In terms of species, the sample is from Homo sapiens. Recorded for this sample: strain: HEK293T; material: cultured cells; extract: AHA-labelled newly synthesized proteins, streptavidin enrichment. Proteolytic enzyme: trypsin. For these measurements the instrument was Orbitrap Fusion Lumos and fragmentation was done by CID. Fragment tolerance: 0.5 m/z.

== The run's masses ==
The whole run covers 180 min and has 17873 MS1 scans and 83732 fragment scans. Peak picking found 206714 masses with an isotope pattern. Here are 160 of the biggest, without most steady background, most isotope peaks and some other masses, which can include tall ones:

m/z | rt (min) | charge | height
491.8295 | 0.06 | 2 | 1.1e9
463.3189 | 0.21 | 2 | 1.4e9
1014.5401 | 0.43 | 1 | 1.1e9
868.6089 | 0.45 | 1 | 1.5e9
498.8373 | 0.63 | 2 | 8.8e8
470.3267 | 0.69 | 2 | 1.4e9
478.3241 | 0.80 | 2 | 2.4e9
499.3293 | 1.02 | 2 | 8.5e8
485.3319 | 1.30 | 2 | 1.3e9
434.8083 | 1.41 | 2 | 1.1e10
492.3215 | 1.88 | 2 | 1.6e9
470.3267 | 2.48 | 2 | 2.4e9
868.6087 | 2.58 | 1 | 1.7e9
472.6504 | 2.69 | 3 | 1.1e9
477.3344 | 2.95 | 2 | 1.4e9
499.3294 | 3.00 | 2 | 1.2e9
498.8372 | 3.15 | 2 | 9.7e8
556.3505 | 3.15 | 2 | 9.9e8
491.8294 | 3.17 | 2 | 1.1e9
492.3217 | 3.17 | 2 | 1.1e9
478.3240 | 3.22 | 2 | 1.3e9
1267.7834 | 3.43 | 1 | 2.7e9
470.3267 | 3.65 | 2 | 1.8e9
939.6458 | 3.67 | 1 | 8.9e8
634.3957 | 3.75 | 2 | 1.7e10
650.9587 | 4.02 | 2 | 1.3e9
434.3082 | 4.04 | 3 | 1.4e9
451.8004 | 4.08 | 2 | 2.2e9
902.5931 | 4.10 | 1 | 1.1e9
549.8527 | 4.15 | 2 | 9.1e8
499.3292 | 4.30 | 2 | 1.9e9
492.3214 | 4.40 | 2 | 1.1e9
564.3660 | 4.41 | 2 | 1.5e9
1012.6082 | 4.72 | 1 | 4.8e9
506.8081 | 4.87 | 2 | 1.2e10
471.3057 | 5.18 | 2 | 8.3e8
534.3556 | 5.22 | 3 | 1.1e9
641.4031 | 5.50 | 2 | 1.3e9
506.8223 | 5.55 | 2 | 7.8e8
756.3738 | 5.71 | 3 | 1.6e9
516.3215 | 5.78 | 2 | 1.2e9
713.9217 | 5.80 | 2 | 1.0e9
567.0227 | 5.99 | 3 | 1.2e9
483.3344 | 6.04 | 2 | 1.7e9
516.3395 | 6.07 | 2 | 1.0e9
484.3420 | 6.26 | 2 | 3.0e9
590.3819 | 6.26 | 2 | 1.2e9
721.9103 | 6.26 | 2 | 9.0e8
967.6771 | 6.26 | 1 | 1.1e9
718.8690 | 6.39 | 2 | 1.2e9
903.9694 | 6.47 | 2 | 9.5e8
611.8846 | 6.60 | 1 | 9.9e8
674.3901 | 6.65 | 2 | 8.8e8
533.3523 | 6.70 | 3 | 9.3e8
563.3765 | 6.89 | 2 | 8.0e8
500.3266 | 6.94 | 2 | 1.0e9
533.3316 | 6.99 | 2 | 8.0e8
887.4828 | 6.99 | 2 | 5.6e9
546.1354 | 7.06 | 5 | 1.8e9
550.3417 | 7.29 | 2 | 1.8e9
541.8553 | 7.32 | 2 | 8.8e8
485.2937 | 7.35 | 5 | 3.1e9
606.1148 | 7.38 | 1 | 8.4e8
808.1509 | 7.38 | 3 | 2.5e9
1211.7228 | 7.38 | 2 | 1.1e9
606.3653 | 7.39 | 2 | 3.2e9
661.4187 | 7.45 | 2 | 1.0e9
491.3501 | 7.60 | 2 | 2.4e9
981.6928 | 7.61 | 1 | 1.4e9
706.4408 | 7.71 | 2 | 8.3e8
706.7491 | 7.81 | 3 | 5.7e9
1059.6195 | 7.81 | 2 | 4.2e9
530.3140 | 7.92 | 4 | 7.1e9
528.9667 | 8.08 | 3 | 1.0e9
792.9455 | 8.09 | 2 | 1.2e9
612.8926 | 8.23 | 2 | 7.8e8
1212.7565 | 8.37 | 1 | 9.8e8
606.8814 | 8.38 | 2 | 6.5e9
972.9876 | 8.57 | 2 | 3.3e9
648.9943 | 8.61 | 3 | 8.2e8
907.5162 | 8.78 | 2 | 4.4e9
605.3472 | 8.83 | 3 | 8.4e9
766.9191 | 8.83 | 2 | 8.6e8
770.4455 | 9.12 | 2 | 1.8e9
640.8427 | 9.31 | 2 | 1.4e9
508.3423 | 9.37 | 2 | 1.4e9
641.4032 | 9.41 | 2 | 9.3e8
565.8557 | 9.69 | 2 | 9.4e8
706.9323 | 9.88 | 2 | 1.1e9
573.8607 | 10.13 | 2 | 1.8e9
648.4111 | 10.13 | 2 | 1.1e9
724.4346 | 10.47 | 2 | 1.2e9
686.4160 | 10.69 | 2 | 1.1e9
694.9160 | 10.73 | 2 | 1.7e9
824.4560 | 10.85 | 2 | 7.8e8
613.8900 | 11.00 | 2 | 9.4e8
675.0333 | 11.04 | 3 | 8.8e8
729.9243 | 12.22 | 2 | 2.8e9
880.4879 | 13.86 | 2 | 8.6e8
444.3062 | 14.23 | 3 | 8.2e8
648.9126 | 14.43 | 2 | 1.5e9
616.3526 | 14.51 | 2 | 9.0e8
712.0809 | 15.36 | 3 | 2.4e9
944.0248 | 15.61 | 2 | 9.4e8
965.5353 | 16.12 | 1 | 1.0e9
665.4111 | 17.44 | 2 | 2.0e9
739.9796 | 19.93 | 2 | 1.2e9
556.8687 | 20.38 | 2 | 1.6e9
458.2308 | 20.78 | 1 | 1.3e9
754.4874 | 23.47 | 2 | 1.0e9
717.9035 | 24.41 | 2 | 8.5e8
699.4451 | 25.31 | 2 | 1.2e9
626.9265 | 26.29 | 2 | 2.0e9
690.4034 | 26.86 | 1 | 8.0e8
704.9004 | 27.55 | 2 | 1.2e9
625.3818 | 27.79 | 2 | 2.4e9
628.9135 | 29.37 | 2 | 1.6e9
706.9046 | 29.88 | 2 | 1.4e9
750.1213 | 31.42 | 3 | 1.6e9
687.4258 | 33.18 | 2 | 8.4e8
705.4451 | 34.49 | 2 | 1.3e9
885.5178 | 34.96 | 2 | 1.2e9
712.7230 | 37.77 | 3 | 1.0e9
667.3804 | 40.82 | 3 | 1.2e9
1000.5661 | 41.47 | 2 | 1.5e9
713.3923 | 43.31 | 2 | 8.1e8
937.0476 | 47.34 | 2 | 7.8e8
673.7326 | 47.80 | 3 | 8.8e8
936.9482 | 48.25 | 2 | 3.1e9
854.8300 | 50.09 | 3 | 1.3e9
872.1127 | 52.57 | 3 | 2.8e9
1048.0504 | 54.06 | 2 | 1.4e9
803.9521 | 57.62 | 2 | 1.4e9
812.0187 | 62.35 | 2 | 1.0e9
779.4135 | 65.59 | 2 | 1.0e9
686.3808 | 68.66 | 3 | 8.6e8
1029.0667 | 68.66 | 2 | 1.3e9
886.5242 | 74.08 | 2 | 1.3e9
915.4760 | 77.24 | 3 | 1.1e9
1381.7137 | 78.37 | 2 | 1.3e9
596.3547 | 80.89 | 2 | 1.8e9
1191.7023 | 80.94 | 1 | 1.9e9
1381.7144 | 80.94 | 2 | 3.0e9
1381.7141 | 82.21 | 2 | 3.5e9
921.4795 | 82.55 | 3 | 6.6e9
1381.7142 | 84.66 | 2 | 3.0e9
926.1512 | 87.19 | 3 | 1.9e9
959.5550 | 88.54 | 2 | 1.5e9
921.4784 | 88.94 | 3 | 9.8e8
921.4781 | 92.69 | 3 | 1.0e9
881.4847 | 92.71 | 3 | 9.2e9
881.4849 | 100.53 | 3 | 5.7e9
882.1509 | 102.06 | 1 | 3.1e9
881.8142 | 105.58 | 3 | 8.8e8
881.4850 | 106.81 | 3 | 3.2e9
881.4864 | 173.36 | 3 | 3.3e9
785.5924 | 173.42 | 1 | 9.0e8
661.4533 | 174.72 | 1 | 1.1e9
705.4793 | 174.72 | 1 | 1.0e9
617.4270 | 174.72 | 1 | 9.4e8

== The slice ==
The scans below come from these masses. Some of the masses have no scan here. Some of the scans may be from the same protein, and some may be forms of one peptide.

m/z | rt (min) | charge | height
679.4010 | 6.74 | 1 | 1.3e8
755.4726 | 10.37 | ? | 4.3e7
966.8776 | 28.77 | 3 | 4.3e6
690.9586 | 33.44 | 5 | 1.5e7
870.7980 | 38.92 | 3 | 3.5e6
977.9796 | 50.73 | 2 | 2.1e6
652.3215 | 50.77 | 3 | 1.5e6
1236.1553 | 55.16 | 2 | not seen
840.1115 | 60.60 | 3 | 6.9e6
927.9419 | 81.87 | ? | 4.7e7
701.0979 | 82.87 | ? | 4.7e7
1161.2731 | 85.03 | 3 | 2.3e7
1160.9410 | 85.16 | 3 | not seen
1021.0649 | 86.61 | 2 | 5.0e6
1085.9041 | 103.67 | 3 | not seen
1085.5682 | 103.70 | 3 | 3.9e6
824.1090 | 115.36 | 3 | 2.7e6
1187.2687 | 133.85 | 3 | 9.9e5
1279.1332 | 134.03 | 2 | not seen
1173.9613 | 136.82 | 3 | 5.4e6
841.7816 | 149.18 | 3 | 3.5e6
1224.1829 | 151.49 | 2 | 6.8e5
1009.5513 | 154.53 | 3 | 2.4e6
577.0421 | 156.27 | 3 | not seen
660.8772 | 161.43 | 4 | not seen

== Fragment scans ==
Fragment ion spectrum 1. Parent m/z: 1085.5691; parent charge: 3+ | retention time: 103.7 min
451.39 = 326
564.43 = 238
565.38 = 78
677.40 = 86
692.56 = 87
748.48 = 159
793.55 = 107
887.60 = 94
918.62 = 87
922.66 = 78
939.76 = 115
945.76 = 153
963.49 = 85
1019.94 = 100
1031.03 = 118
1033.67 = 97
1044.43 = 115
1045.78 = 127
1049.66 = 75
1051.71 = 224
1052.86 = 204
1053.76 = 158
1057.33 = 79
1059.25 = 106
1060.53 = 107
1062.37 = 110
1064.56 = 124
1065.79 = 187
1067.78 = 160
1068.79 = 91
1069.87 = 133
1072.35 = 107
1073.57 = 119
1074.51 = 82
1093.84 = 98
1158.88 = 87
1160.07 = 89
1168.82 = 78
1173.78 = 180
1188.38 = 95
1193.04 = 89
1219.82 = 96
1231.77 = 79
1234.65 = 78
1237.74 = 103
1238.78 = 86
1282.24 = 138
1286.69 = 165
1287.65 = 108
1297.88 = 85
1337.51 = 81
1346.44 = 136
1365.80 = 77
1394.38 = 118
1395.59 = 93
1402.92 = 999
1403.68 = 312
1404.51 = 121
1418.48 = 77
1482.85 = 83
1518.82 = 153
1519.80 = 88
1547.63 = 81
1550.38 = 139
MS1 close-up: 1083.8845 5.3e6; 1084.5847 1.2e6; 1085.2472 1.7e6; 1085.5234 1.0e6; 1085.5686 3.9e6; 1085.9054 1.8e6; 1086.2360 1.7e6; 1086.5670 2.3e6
Fragment matches: {"y1 +K[+304.2071]": 451.39, "y2 +I": 564.43, "y3 +Q": 692.56, "y4 +T": 793.55, "y5 +E": 922.66, "y6 +E": 1051.71, "y8 +SV": 1237.74, "y9 +Q": 1365.80, "b4": 677.40, "b5 +A": 748.48, "b8 +PQS": 1060.53, "b9 +L": 1173.78, "b10 +L": 1286.69, "b12 +TM": 1518.82, "b15^2 +EEI": 945.76, "b20^2": 1231.77, "b21^2 +T": 1282.24, "b22^2 +Q": 1346.44, "b23^2 +I": 1402.92, "y6-H2O": 1033.67, "b18-H2O^2": 1093.84, "y2+i": 565.38, "y8+i": 1238.78, "b10+i": 1287.65, "b12+i": 1519.80}
Putative peptide: [+304.2071]-GEGEAPQSLLTMEEIQSVEETQIK[+304.2071]
Estimated confidence: 99%
Protein: Beta-adrenergic receptor kinase 1 (GRK2, P25098)

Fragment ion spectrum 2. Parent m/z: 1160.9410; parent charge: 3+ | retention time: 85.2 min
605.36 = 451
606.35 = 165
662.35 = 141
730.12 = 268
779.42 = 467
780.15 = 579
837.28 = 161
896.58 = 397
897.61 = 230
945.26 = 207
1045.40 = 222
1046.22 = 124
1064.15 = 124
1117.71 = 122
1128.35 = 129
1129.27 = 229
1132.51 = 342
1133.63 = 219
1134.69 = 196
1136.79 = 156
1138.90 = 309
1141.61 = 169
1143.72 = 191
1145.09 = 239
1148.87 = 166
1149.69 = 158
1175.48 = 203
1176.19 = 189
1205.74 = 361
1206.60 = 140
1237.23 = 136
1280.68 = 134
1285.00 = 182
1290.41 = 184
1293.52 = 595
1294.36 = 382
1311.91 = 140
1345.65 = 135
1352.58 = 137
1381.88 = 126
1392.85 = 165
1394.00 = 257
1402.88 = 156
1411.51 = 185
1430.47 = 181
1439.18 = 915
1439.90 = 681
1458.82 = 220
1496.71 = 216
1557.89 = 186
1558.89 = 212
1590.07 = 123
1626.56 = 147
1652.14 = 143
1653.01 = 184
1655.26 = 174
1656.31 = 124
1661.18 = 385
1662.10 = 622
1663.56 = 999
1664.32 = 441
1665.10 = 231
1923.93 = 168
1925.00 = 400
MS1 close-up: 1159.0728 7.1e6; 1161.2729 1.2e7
Fragment matches: {"y6": 896.58, "y9 +PPD": 1205.74, "y11 +PR": 1458.82, "y11^2": 730.12, "y12 +V": 1557.89, "y12^2": 779.42, "y13^2 +D": 837.28, "y15^2 +SE": 945.26, "y17^2 +SI": 1045.40, "y19^2 +FL": 1175.48, "y24^2": 1439.18, "y25^2 +D": 1496.71, "b3 +[+304.2071]-GQD": 605.36, "b4 +G": 662.35, "b8": 1132.51, "b10 +FL": 1392.85, "b15": 1923.93, "b18^2 +VPR": 1138.90, "b21^2 +PPD": 1293.52, "y21-H2O^2": 1280.68, "b3+i": 606.35, "y6+i": 897.61, "b8+i": 1133.63, "y9+i": 1206.60, "y12+i": 1558.89}
Putative peptide: [+304.2071]-GQDGLQNDFLSISEDVPRPPDTVSTGK[+304.2071]
Estimated confidence: 90%
Protein: Pseudouridylate synthase 7 homolog (PUS7, Q96PZ0)

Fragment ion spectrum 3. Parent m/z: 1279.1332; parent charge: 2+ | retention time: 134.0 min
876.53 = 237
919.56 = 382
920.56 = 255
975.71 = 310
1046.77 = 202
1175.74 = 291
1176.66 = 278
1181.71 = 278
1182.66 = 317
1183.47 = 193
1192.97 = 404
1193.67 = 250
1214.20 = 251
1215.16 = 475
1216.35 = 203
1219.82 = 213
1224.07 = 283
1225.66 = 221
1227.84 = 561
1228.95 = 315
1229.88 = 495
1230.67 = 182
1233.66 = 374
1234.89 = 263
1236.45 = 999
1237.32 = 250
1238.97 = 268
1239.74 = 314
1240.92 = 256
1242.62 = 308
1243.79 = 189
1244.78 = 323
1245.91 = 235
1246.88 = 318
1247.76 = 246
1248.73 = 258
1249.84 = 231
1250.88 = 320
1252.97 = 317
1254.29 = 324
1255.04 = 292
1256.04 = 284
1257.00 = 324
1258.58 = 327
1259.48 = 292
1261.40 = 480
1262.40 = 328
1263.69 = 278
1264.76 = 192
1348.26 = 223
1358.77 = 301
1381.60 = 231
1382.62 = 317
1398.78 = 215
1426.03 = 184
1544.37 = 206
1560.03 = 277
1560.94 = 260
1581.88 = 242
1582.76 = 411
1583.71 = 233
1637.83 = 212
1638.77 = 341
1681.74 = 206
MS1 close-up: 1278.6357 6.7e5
Fragment matches: {"y8": 919.56, "y10 +FD": 1181.71, "y12 +TV": 1381.60, "y14 +AE": 1581.88, "b4": 876.53, "b5 +V": 975.71, "b6 +A": 1046.77, "b7 +E": 1175.74, "b11": 1637.83, "b8-H2O": 1258.58, "a8": 1248.73, "y8+i": 920.56}
Putative peptide: [+304.2071]-WQQEVAETVFDTINAETDR isolated at M+1
Estimated confidence: 55%
Protein: Beta-adrenergic receptor kinase 1 (GRK2, P25098), if the peptide is right

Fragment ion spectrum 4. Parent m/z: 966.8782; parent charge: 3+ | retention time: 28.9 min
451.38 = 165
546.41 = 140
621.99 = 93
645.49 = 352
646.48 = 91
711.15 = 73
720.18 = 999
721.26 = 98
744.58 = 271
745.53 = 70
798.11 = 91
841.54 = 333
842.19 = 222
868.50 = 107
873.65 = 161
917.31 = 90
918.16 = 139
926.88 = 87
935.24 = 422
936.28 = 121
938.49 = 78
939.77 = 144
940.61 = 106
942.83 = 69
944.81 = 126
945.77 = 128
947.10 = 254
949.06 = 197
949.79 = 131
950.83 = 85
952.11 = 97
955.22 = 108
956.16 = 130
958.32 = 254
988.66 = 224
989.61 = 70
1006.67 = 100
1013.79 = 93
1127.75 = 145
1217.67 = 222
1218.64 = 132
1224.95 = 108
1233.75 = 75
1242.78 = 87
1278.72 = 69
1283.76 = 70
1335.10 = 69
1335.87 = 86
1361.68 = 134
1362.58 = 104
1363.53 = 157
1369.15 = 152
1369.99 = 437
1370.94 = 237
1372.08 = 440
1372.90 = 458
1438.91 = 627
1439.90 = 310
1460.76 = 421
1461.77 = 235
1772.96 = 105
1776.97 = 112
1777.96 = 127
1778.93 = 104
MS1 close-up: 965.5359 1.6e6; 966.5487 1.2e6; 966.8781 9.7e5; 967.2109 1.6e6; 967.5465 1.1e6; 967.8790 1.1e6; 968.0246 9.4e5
Fragment matches: {"y1 +K[+304.2071]": 451.38, "y5": 1242.78, "y5^2": 621.99, "y7 +PV": 1438.91, "y7^2": 720.18, "y9^2 +GV": 798.11, "y10^2 +S": 841.54, "y12^2 +ND": 956.16, "y13^2 +D": 1013.79, "y15^2 +VE": 1127.75, "y17^2 +LV": 1233.75, "b3 +[+304.2071]-GAL": 546.41, "b4 +V": 645.49, "b5 +V": 744.58, "b6 +E": 873.65, "b7 +D": 988.66, "b9 +ND": 1217.67, "b11 +SG": 1361.68, "b12 +V": 1460.76, "b16^2": 958.32, "y7-H2O^2": 711.15, "y12-H2O^2": 947.10, "b16-H2O^2": 949.06, "b18^2 or y17-H2O^2": 1224.95, "b4+i": 646.48, "b5+i": 745.53, "b7+i": 989.61, "b9+i": 1218.64, "b11+i": 1362.58, "y7+i": 1439.90, "b12+i": 1461.77}
Putative peptide: [+304.2071]-GALVVEDNDSGVPVEETK[+304.2071]K[+304.2071]
Estimated confidence: 99%
Protein: Pseudouridylate synthase 7 homolog (PUS7, Q96PZ0)

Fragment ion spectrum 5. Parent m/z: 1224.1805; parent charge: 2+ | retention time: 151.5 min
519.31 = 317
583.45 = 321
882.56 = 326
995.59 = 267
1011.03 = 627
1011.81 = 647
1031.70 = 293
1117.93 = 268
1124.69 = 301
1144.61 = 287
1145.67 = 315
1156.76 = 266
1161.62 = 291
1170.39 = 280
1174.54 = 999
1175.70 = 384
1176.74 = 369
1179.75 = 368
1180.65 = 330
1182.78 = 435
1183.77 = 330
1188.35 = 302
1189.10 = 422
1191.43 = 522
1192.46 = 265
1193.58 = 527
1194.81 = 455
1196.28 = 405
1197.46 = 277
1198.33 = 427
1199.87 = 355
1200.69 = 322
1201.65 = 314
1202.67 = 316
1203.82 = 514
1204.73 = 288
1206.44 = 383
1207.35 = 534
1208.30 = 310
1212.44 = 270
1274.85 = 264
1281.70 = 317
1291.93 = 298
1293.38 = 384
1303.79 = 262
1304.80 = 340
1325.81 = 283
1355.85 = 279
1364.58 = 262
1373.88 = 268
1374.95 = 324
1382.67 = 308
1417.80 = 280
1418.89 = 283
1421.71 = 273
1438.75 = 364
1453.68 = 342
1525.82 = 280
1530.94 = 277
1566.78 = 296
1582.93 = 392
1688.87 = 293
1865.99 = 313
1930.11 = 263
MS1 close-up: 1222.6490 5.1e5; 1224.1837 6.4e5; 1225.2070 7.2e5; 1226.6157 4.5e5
Fragment matches: {"y10": 1174.54, "y11 +E": 1303.79, "b7": 1031.70, "b8 +I": 1144.61, "y10-H2O": 1156.76, "y10+i": 1175.70}
Putative peptide: [+304.2071]-LNSNNALIEFLLEGTPEIR
Estimated confidence: 60%
Protein: Conserved oligomeric Golgi complex subunit 3 (COG3, Q96JB2), if the peptide is right

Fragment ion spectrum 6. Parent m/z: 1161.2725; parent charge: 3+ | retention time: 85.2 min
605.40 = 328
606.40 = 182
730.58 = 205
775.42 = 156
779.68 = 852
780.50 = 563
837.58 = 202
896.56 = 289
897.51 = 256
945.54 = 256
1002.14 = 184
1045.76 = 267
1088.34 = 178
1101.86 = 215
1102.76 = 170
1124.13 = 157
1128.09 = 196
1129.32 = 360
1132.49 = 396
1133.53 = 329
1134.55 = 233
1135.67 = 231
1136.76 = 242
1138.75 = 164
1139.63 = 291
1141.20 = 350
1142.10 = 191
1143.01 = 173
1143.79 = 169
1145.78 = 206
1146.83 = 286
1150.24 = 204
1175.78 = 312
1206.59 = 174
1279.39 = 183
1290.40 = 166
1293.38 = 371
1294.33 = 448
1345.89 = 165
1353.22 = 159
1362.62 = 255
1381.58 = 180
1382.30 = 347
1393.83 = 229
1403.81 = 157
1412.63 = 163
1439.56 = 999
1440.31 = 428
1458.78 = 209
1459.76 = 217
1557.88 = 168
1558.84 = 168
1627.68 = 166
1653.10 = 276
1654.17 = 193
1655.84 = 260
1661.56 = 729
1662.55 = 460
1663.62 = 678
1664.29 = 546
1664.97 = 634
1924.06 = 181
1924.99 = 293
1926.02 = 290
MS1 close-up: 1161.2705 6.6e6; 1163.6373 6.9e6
Fragment matches: nothing assigned
Putative peptide: unknown

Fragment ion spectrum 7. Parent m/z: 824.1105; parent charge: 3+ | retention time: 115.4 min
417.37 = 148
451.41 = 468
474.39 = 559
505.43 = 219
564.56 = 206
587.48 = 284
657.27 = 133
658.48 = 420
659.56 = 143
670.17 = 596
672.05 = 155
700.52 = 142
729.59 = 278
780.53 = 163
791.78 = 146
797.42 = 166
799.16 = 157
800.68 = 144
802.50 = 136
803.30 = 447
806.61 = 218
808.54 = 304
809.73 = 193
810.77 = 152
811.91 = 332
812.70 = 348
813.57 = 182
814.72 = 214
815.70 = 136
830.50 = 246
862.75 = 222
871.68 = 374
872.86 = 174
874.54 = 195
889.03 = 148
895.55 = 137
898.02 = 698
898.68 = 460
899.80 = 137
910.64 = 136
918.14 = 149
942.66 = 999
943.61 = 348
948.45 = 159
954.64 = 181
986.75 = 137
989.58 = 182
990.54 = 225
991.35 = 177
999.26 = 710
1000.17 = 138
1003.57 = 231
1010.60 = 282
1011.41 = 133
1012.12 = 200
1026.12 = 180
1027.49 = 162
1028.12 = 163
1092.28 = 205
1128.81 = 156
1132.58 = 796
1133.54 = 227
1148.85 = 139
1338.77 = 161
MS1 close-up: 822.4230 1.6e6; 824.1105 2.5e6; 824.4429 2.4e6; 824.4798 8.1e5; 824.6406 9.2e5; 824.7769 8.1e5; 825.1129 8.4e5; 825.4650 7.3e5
Fragment matches: {"y3 +ELR": 417.37, "y4 +G": 474.39, "y5 +L": 587.48, "y6 +A": 658.48, "y7 +A": 729.59, "y8 +T": 830.50, "y9 +L": 943.61, "y11 +GQ": 1128.81, "y13 +PL": 1338.77, "y13^2": 670.17, "y15^2 +EE": 799.16, "b2 +[+304.2071]-AE": 505.43, "b6": 874.54, "b7 +E": 1003.57, "b8 +E": 1132.58, "b10^2 +PL": 672.05, "b11^2 +G": 700.52, "b14^2 +QLT": 871.68, "b16^2 +AA": 942.66, "b17^2 +L": 999.26, "b19^2 +GE": 1092.28, "b20^2 +L": 1148.85, "b13-H2O^2": 811.91, "b14-H2O^2": 862.75, "b15-H2O^2": 898.02, "y6+i": 659.56, "b8+i": 1133.54}
Putative peptide: [+304.2071]-AEPNSAEEPLGQLTAALGELR
Estimated confidence: 99%
Protein: Fanconi anemia group A protein (FANCA, O15360)

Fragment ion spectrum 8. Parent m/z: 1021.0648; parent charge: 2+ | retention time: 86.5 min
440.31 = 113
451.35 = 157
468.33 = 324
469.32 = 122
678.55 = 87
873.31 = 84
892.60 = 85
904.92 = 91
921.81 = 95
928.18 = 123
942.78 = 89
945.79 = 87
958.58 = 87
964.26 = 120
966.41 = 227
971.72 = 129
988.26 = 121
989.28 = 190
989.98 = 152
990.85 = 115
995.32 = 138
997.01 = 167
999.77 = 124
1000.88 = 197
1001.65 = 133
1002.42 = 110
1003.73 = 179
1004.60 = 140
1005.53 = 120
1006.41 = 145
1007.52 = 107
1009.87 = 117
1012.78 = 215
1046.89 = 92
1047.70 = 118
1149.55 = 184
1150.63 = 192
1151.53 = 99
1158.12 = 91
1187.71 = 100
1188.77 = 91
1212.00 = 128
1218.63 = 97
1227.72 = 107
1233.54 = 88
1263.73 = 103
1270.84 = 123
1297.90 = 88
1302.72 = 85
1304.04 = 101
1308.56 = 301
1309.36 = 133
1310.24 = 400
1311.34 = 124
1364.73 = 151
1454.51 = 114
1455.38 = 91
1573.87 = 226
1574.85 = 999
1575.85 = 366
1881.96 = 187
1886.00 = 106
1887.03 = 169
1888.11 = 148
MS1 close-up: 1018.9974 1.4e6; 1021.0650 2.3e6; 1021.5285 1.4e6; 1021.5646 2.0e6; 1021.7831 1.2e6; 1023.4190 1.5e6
Fragment matches: {"y3 +EFR": 451.35, "y9": 1149.55, "y13": 1573.87, "b1 +[+304.2071]-Y": 468.33, "b3 +PL": 678.55, "b5 +TI": 892.60, "a1": 440.31, "b1+i": 469.32}
Putative peptide: [+304.2071]-YPLTISQLQIEEFR
Estimated confidence: 50%
Protein: Carbonic anhydrase-related protein (CA8, P35219), if the peptide is right

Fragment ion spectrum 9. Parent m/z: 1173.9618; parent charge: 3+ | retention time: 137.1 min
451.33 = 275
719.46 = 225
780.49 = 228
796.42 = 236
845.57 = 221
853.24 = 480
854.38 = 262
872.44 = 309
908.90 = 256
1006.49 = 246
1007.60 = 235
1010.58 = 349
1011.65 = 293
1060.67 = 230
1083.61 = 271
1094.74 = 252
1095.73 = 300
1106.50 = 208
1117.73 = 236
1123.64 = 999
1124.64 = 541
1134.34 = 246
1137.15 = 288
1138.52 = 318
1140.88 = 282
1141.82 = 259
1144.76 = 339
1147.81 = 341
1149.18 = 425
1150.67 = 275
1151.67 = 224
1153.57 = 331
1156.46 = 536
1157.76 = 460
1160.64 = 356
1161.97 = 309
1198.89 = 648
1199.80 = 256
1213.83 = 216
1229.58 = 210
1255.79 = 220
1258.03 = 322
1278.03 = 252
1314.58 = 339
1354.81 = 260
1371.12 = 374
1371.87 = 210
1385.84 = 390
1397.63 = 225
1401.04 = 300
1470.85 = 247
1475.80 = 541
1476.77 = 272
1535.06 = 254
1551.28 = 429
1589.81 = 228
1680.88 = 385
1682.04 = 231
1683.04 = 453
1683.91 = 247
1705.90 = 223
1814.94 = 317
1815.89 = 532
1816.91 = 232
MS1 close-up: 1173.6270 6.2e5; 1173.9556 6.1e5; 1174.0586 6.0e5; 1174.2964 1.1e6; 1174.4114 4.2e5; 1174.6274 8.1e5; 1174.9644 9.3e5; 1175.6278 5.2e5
Fragment matches: {"y1 +K[+304.2071]": 451.33, "y7": 1094.74, "y9 +FL": 1354.81, "y13": 1814.94, "y18^2": 1150.67, "y19^2 +P": 1198.89, "y20^2 +I": 1255.79, "y23^2 +PGH": 1401.04, "y26^2 +GIE": 1551.28, "b4": 719.46, "b7 +PGH": 1010.58, "b8 +I": 1123.64, "b14": 1705.90, "b14^2": 853.24, "b18^2": 1083.61, "b20^2 +FL": 1213.83, "b23^2 +SQE": 1385.84, "b25^2 +GL": 1470.85, "b8+i": 1124.64}
Putative peptide: [+304.2071]-DGIEPGHIPGTVN[+0.9840]IPFTDFLSQEGLEK[+304.2071]
Estimated confidence: 35%
Next best: [+304.2071]-DGIEPGHIPGTVNIPFTDFLSQEGLEK[+304.2071] isolated at M+1 10%
Protein: 3-mercaptopyruvate sulfurtransferase (MPST, P25325), if the peptide is right

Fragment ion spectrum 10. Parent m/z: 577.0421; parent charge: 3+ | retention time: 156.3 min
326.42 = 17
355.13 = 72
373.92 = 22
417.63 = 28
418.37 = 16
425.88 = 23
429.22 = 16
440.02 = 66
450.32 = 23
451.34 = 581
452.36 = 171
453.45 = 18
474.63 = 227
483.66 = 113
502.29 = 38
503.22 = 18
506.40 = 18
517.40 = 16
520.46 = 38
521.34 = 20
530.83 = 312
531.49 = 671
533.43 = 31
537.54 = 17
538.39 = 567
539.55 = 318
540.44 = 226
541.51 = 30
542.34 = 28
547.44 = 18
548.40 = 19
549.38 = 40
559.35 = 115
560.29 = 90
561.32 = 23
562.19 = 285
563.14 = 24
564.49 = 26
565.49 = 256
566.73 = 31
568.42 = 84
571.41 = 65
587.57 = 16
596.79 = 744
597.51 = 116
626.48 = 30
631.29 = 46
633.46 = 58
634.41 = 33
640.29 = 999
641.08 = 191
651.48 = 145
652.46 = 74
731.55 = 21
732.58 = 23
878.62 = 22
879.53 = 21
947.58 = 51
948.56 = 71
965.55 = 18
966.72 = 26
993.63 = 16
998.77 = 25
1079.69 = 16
Fragment matches: {"y1 +K[+304.2071]": 451.34, "y2 +S": 538.39, "y3 +L": 651.48, "y6 +FSL": 998.77, "b2 +[+304.2071]-II": 531.49, "b4 +SL": 731.55, "b5 +F": 878.62, "b5^2": 440.02, "b6^2 +S": 483.66, "b8^2 +LL": 596.79, "b9^2 +S": 640.29, "y2-H2O": 520.46, "y3-H2O": 633.46, "b6-H2O": 947.58, "b6-H2O^2": 474.63, "b7-H2O^2": 530.83, "y1+i": 452.36, "y3+i": 652.46}
Putative peptide: [+304.2071]-IISLFSLLSK[+304.2071]
Estimated confidence: 99%
Protein: Dymeclin (DYM, Q7RTS9)

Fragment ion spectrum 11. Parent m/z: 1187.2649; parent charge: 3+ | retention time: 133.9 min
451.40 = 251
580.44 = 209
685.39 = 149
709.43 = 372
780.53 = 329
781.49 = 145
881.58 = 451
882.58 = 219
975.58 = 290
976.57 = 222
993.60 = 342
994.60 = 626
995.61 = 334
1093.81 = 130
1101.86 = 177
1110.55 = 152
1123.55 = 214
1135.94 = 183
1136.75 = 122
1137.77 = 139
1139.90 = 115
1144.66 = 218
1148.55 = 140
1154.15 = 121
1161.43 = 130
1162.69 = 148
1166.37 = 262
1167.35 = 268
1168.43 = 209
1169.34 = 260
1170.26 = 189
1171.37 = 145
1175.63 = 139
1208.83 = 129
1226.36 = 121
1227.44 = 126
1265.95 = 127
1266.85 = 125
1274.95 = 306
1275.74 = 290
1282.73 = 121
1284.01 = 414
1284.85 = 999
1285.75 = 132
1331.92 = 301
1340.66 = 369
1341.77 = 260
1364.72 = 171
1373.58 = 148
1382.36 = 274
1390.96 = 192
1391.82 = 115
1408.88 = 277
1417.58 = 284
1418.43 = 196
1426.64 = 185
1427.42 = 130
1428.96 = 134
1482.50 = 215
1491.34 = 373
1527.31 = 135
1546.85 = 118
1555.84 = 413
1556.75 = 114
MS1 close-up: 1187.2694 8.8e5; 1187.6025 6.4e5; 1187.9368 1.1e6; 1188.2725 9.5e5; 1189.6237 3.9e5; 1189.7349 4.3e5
Fragment matches: {"y1 +K[+304.2071]": 451.40, "y2 +E": 580.44, "y3 +E": 709.43, "y4 +A": 780.53, "y5 +T": 881.58, "y6 +L": 994.60, "y7 +V": 1093.81, "b9": 993.60, "b25^2": 1390.96, "b9-H2O": 975.58, "b23^2 or y20^2": 1284.01, "y4+i": 781.49, "y5+i": 882.58, "y6+i": 995.61}
Putative peptide: ISHLNDLSIPVDEEDPSEDIFTVLTAEEK[+304.2071]
Estimated confidence: 90%
Protein: Pseudouridylate synthase 7 homolog (PUS7, Q96PZ0)

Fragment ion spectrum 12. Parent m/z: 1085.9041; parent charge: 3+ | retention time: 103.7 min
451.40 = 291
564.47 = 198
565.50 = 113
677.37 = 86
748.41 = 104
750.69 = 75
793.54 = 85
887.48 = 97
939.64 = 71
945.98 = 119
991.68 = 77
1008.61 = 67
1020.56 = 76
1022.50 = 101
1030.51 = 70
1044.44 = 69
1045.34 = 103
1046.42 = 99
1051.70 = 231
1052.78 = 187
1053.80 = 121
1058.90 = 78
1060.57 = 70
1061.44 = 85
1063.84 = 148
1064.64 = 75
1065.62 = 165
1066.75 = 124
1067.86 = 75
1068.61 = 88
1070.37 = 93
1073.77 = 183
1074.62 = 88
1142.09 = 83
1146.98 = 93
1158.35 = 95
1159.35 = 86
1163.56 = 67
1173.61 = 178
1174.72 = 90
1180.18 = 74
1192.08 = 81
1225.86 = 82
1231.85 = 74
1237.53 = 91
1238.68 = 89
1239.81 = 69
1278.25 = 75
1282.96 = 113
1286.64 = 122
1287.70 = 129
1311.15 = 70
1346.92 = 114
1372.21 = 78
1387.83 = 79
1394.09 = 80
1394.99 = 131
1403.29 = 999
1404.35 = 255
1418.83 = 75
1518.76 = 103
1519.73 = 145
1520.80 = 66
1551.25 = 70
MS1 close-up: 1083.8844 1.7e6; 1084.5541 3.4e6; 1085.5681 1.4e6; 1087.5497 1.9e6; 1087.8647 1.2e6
Fragment matches: {"y1 +K[+304.2071]": 451.40, "y2 +I": 564.47, "y4 +TQ": 793.54, "y6 +EE": 1051.70, "y17^2": 1142.09, "b4": 677.37, "b5 +A": 748.41, "b8 +PQS": 1060.57, "b9 +L": 1173.61, "b10 +L": 1286.64, "b11 +T": 1387.83, "b12 +M": 1518.76, "b20^2": 1231.85, "y6+i": 1052.78, "b9+i": 1174.72}
Putative peptide: [+304.2071]-GEGEAPQSLLTMEEIQSVEETQIK[+304.2071] isolated at M+1
Estimated confidence: 60%
Next best: [+304.2071]-GEGEAPQSLLTMEEIQ[+0.9840]SVEETQIK[+304.2071] 15%; [+304.2071]-GEGEAPQ[+0.9840]SLLTMEEIQSVEETQIK[+304.2071] 10%
Protein: Beta-adrenergic receptor kinase 1 (GRK2, P25098), if the peptide is right

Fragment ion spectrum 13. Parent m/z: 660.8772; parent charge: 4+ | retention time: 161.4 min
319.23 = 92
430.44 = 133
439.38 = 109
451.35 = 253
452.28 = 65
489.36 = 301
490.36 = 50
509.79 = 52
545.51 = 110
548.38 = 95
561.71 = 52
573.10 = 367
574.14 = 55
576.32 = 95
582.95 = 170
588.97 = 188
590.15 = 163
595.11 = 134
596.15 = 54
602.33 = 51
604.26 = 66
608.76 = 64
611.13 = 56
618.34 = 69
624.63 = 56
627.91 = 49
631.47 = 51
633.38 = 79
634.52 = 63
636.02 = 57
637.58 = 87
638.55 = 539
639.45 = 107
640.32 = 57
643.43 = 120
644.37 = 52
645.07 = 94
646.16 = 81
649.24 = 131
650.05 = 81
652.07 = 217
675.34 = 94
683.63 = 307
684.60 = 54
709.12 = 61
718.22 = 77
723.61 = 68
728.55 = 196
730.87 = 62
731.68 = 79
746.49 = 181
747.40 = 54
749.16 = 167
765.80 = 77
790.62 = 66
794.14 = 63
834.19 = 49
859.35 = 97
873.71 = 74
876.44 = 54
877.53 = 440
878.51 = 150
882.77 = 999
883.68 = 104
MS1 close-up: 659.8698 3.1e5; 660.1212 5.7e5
Fragment matches: {"y3 +GSR": 319.23, "y6 +SGL": 576.32, "y7 +V": 675.34, "y15^2": 683.63, "y16^2 +M": 749.16, "y19^2 +PGL": 882.77, "b6": 877.53, "b9^2 +PGL": 573.10, "b10^2 +M": 638.55, "b2 or y5": 489.36, "b5-H2O or y8-H2O": 728.55, "b5 or y8": 746.49, "b6+i": 878.51}
Putative peptide: [+304.2071]-ALLGSMPGLMPPGLLAAAVSGLGSR
Estimated confidence: 90%
Protein: Interferon regulatory factor 2-binding protein 1 (IRF2BP1, Q8IU81)

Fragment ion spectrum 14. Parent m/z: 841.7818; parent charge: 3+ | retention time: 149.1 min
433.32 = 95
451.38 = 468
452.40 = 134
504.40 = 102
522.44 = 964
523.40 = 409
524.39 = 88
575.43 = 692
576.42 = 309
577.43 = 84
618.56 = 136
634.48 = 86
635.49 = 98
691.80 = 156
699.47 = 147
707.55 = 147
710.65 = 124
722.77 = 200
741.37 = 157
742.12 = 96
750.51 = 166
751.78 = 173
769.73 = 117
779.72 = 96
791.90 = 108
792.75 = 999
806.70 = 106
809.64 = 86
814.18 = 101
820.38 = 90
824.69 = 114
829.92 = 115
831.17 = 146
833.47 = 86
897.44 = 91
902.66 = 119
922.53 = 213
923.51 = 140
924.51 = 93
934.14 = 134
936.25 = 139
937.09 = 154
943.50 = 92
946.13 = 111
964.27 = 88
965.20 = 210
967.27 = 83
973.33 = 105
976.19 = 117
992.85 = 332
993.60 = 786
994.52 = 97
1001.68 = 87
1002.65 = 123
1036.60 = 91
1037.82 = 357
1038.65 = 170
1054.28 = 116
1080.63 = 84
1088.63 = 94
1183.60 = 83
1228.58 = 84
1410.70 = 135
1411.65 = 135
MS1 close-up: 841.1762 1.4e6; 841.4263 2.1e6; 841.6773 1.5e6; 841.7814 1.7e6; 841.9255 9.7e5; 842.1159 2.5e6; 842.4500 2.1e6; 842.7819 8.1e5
Fragment matches: nothing assigned
Putative peptide: unassigned

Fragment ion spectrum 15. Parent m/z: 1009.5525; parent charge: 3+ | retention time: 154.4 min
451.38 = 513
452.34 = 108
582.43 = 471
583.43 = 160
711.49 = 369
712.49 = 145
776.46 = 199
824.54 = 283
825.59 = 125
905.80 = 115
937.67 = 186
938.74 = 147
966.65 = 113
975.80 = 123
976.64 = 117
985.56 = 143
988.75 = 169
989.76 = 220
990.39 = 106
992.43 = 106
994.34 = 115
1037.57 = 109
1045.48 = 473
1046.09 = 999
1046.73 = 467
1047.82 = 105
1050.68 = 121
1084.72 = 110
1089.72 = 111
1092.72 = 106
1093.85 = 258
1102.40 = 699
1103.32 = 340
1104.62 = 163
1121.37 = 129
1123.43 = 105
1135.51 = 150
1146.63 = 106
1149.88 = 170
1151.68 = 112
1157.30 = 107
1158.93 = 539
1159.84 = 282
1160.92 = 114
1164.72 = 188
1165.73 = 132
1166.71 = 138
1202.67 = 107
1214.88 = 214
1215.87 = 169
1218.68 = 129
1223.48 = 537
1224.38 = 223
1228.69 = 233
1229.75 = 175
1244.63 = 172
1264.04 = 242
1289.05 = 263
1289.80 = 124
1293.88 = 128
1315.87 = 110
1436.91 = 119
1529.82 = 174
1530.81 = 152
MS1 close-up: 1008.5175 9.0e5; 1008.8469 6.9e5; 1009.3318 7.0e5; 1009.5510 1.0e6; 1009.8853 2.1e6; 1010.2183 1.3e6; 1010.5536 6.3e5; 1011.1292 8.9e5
Fragment matches: {"y1 +K[+304.2071]": 451.38, "y2 +M": 582.43, "y3 +E": 711.49, "y4 +L": 824.54, "y5 +L": 937.67, "y6 +L": 1050.68, "y7 +N": 1164.72, "b5": 776.46, "b9": 1228.69, "b10 +S": 1315.87, "b12 +DV": 1529.82, "b17^2": 1045.48, "b18^2 +L": 1102.40, "b19^2 +L": 1158.93, "b20^2 +E": 1223.48, "b21^2 +M": 1289.05, "b19-H2O^2": 1149.88, "y1+i": 452.34, "y2+i": 583.43, "y3+i": 712.49, "y4+i": 825.59, "y7+i": 1165.73, "b9+i": 1229.75, "b12+i": 1530.81}
Putative peptide: [+304.2071]-VLSGDPQNLSDVDAFNLLLEMK[+304.2071]
Estimated confidence: 99%
Protein: TraB domain-containing protein (TRABD, Q9H4I3)

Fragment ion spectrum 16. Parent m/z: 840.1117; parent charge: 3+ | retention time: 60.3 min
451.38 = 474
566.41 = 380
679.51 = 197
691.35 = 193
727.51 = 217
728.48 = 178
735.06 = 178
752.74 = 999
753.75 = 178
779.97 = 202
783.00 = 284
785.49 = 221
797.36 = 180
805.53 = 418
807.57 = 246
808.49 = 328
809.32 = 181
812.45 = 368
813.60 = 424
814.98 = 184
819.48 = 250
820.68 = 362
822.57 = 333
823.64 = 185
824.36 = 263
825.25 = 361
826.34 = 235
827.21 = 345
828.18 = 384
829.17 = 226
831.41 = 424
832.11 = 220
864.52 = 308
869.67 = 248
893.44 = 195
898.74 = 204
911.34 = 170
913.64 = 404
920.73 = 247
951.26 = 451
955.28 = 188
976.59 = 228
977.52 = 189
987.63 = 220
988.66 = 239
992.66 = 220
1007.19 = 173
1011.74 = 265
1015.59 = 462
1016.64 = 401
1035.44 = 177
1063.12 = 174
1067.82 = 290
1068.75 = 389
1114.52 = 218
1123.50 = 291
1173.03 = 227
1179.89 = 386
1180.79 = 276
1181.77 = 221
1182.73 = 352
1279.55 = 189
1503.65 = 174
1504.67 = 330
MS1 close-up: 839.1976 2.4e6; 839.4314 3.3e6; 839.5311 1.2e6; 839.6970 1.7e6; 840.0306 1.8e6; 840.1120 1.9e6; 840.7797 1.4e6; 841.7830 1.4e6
Fragment matches: {"y4": 566.41, "y5 +L": 679.51, "y6 +E": 808.49, "y12": 1503.65, "y12^2": 752.74, "b4": 691.35, "b6 +GG": 805.53, "b8 +PL": 1015.59, "b15^2": 920.73, "b18^2 +LYE": 1123.50, "b19^2 +V": 1173.03, "a8": 987.63, "y6+i": 809.32}
Putative peptide: [+304.2071]-SVLSGGPLPQGHEFELYEVR
Estimated confidence: 99%
Protein: Carbonic anhydrase-related protein (CA8, P35219)

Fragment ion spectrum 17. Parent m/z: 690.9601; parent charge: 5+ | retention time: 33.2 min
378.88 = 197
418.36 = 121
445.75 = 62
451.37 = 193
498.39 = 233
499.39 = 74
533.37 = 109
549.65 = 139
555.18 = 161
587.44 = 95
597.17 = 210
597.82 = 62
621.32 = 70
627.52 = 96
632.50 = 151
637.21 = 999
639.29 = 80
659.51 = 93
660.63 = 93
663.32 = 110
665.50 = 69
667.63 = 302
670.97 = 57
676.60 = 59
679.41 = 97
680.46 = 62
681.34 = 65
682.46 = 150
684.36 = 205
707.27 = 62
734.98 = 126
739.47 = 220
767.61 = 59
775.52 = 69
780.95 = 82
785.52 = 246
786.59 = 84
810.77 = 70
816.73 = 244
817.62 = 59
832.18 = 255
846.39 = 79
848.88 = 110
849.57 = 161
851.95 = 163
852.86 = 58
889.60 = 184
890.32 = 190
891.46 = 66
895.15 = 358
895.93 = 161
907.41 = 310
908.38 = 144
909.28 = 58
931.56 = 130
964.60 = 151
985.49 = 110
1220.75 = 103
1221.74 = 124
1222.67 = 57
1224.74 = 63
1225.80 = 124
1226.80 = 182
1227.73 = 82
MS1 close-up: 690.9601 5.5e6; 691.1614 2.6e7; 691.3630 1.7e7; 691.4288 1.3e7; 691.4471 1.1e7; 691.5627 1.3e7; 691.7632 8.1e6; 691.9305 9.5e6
Fragment matches: {"y4": 498.39, "y5 +E": 627.52, "y6 +G": 684.36, "y7 +T": 785.52, "y11^2": 780.95, "y13^2 +PM": 895.15, "y13^3": 597.17, "y16^3 +PK[+304.2071]E": 816.73, "b7": 907.41, "b11^2": 832.18, "b12^3 +P": 587.44, "b16^3": 851.95, "b20^3": 985.49, "b7-NH3": 890.32, "y4+i": 499.39, "y7+i": 786.59, "b7-NH3+i": 891.46, "b7+i": 908.38}
Putative peptide: SYHEEFNPPK[+304.2071]EPMK[+304.2071]DDITGEPLIR
Estimated confidence: 99%
Protein: Adenylate kinase 2, mitochondrial (AK2, P54819)

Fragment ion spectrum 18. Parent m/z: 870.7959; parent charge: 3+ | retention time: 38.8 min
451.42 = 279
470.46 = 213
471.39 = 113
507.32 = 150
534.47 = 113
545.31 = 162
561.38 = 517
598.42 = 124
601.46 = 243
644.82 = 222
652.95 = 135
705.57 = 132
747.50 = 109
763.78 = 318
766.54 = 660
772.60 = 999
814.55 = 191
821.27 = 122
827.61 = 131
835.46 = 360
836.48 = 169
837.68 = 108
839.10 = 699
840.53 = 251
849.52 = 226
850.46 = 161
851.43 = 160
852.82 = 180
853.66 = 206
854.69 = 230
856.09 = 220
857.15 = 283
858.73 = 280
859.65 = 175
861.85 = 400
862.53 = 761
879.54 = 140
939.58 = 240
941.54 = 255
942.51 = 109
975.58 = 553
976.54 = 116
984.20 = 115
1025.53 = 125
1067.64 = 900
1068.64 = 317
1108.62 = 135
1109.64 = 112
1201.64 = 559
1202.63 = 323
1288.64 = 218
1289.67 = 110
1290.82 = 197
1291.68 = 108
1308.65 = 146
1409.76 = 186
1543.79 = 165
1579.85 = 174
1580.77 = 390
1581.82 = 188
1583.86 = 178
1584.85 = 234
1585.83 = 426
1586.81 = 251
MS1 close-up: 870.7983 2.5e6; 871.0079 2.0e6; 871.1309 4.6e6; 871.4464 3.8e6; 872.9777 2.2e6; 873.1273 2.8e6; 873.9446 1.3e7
Fragment matches: {"y4": 545.31, "y8": 941.54, "y10 +PY": 1201.64, "y10^2": 601.46, "y11 +S": 1288.64, "y11^2": 644.82, "y14 +PSA": 1543.79, "y14^2": 772.60, "y19^2": 1025.53, "b2 +[+304.2071]-QQ": 561.38, "b6": 939.58, "b7 +Q": 1067.64, "b11": 1409.76, "b11^2": 705.57, "b13^2 +PY": 835.46, "b16^2 +PEA": 984.20, "b10-H2O^2": 652.95, "a5": 840.53, "y8+i": 942.51, "b7+i": 1068.64, "y10+i": 1202.63, "y11+i": 1289.67}
Putative peptide: [+304.2071]-QQPPLAQPSASPYPEAVELQR
Estimated confidence: 90%
Protein: ATP-dependent RNA helicase DHX33 (DHX33, Q9H6R0)

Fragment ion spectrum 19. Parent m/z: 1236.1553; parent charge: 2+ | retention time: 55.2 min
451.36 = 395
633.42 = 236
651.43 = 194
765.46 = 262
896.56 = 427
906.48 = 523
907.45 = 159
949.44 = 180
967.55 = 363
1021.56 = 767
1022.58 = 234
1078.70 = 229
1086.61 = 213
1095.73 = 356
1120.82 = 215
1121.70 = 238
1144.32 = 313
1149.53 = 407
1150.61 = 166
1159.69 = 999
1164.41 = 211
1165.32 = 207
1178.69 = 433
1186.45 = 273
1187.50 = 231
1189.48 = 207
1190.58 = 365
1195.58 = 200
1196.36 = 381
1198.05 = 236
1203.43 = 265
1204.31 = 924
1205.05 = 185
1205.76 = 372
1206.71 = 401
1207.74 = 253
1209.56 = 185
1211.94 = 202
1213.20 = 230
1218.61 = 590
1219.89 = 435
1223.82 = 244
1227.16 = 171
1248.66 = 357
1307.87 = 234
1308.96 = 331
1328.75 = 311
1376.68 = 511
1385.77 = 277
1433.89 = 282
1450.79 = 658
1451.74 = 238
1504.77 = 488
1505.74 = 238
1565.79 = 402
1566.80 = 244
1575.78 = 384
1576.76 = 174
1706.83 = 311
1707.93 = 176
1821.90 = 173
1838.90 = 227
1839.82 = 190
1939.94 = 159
Fragment matches: {"y1 +K[+304.2071]": 451.36, "y3 +SL": 651.43, "y4 +N": 765.46, "y5 +M": 896.56, "y6 +A": 967.55, "y7 +Q": 1095.73, "y8 +Q": 1223.82, "y10 +QV": 1450.79, "y11 +D": 1565.79, "y14 +GTD": 1838.90, "y15 +T": 1939.94, "b3 +[+304.2071]-NIT": 633.42, "b6 +GTD": 906.48, "b7 +D": 1021.56, "b8 +Q": 1149.53, "b9 +V": 1248.66, "b10 +Q": 1376.68, "b11 +Q": 1504.77, "b12 +A": 1575.78, "b13 +M": 1706.83, "y6-H2O": 949.44, "y14-NH3": 1821.90, "precursor-H2O^2": 1227.16, "b6+i": 907.45, "b7+i": 1022.58, "b8+i": 1150.61, "y10+i": 1451.74, "b11+i": 1505.74, "y11+i": 1566.80, "b12+i": 1576.76, "b13+i": 1707.93, "y14+i": 1839.82}
Putative peptide: [+304.2071]-NITGTDDQVQQAMNSLK[+304.2071]
Estimated confidence: 99%
Protein: Pseudouridylate synthase 7 homolog (PUS7, Q96PZ0)

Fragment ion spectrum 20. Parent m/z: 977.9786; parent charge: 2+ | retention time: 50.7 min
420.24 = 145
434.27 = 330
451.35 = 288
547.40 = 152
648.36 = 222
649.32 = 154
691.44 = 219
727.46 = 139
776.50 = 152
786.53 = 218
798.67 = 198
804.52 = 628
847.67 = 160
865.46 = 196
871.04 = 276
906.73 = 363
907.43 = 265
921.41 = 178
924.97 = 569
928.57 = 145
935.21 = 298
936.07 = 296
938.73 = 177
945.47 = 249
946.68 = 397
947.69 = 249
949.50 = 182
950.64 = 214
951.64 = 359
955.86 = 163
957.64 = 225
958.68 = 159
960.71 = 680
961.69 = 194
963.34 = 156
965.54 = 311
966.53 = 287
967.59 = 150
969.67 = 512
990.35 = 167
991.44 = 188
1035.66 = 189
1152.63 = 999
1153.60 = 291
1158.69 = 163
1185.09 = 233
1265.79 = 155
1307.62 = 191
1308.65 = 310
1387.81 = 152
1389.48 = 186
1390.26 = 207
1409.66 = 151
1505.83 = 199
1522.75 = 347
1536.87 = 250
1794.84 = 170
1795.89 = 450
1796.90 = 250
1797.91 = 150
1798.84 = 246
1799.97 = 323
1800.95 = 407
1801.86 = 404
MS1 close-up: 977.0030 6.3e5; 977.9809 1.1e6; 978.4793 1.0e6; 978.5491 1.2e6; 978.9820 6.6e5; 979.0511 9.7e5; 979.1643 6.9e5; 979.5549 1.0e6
Fragment matches: {"y3 +NMR": 420.24, "y5 +ID": 648.36, "y8 +NLD": 990.35, "b1 +[+304.2071]-E": 434.27, "b6": 965.54, "b9 +NLD": 1307.62, "b2-H2O": 547.40}
Putative peptide: [+304.2071]-EMLTADNLDIDNMR
Estimated confidence: 90%
Protein: Pseudouridylate synthase 7 homolog (PUS7, Q96PZ0)

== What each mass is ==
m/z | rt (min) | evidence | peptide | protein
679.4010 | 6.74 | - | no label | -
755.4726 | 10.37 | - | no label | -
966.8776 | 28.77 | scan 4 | [+304.2071]-GALVVEDNDSGVPVEETK[+304.2071]K[+304.2071] | PUS7
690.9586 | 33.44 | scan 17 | SYHEEFNPPK[+304.2071]EPMK[+304.2071]DDITGEPLIR | AK2
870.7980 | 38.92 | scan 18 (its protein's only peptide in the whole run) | [+304.2071]-QQPPLAQPSASPYPEAVELQR | DHX33 (rests on one peptide)
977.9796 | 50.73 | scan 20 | [+304.2071]-EMLTADNLDIDNMR | PUS7
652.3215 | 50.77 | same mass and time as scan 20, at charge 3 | [+304.2071]-EMLTADNLDIDNMR | PUS7
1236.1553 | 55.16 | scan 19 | [+304.2071]-NITGTDDQVQQAMNSLK[+304.2071] | PUS7
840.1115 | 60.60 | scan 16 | [+304.2071]-SVLSGGPLPQGHEFELYEVR | CA8
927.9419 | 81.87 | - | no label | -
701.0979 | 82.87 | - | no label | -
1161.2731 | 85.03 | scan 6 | no label | -
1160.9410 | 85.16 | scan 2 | [+304.2071]-GQDGLQNDFLSISEDVPRPPDTVSTGK[+304.2071] | PUS7
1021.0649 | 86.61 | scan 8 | [+304.2071]-YPLTISQLQIEEFR (uncertain) | CA8, if the peptide is right
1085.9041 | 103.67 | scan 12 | [+304.2071]-GEGEAPQSLLTMEEIQSVEETQIK[+304.2071] isolated at M+1 (uncertain) | GRK2, if the peptide is right
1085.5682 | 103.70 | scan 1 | [+304.2071]-GEGEAPQSLLTMEEIQSVEETQIK[+304.2071] | GRK2
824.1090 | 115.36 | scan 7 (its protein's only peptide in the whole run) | [+304.2071]-AEPNSAEEPLGQLTAALGELR | FANCA (rests on one peptide)
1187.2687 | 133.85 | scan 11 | ISHLNDLSIPVDEEDPSEDIFTVLTAEEK[+304.2071] | PUS7
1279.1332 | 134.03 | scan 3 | [+304.2071]-WQQEVAETVFDTINAETDR isolated at M+1 (uncertain) | GRK2, if the peptide is right
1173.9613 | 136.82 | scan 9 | [+304.2071]-DGIEPGHIPGTVN[+0.9840]IPFTDFLSQEGLEK[+304.2071] (only a guess) | MPST, if the peptide is right
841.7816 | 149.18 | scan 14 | no label | -
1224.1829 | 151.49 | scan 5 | [+304.2071]-LNSNNALIEFLLEGTPEIR (uncertain) | COG3, if the peptide is right
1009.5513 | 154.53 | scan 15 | [+304.2071]-VLSGDPQNLSDVDAFNLLLEMK[+304.2071] | TRABD
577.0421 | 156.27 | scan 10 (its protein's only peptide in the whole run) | [+304.2071]-IISLFSLLSK[+304.2071] | DYM (rests on one peptide)
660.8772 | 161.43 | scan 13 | [+304.2071]-ALLGSMPGLMPPGLLAAAVSGLGSR | IRF2BP1

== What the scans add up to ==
- Scans 2, 4, 11, 19 and 20: 5 peptides of Pseudouridylate synthase 7 homolog (PUS7, Q96PZ0). These scans cover residues 14-32, 43-69, 148-176, 351-367 and 549-562 of its 661 residues.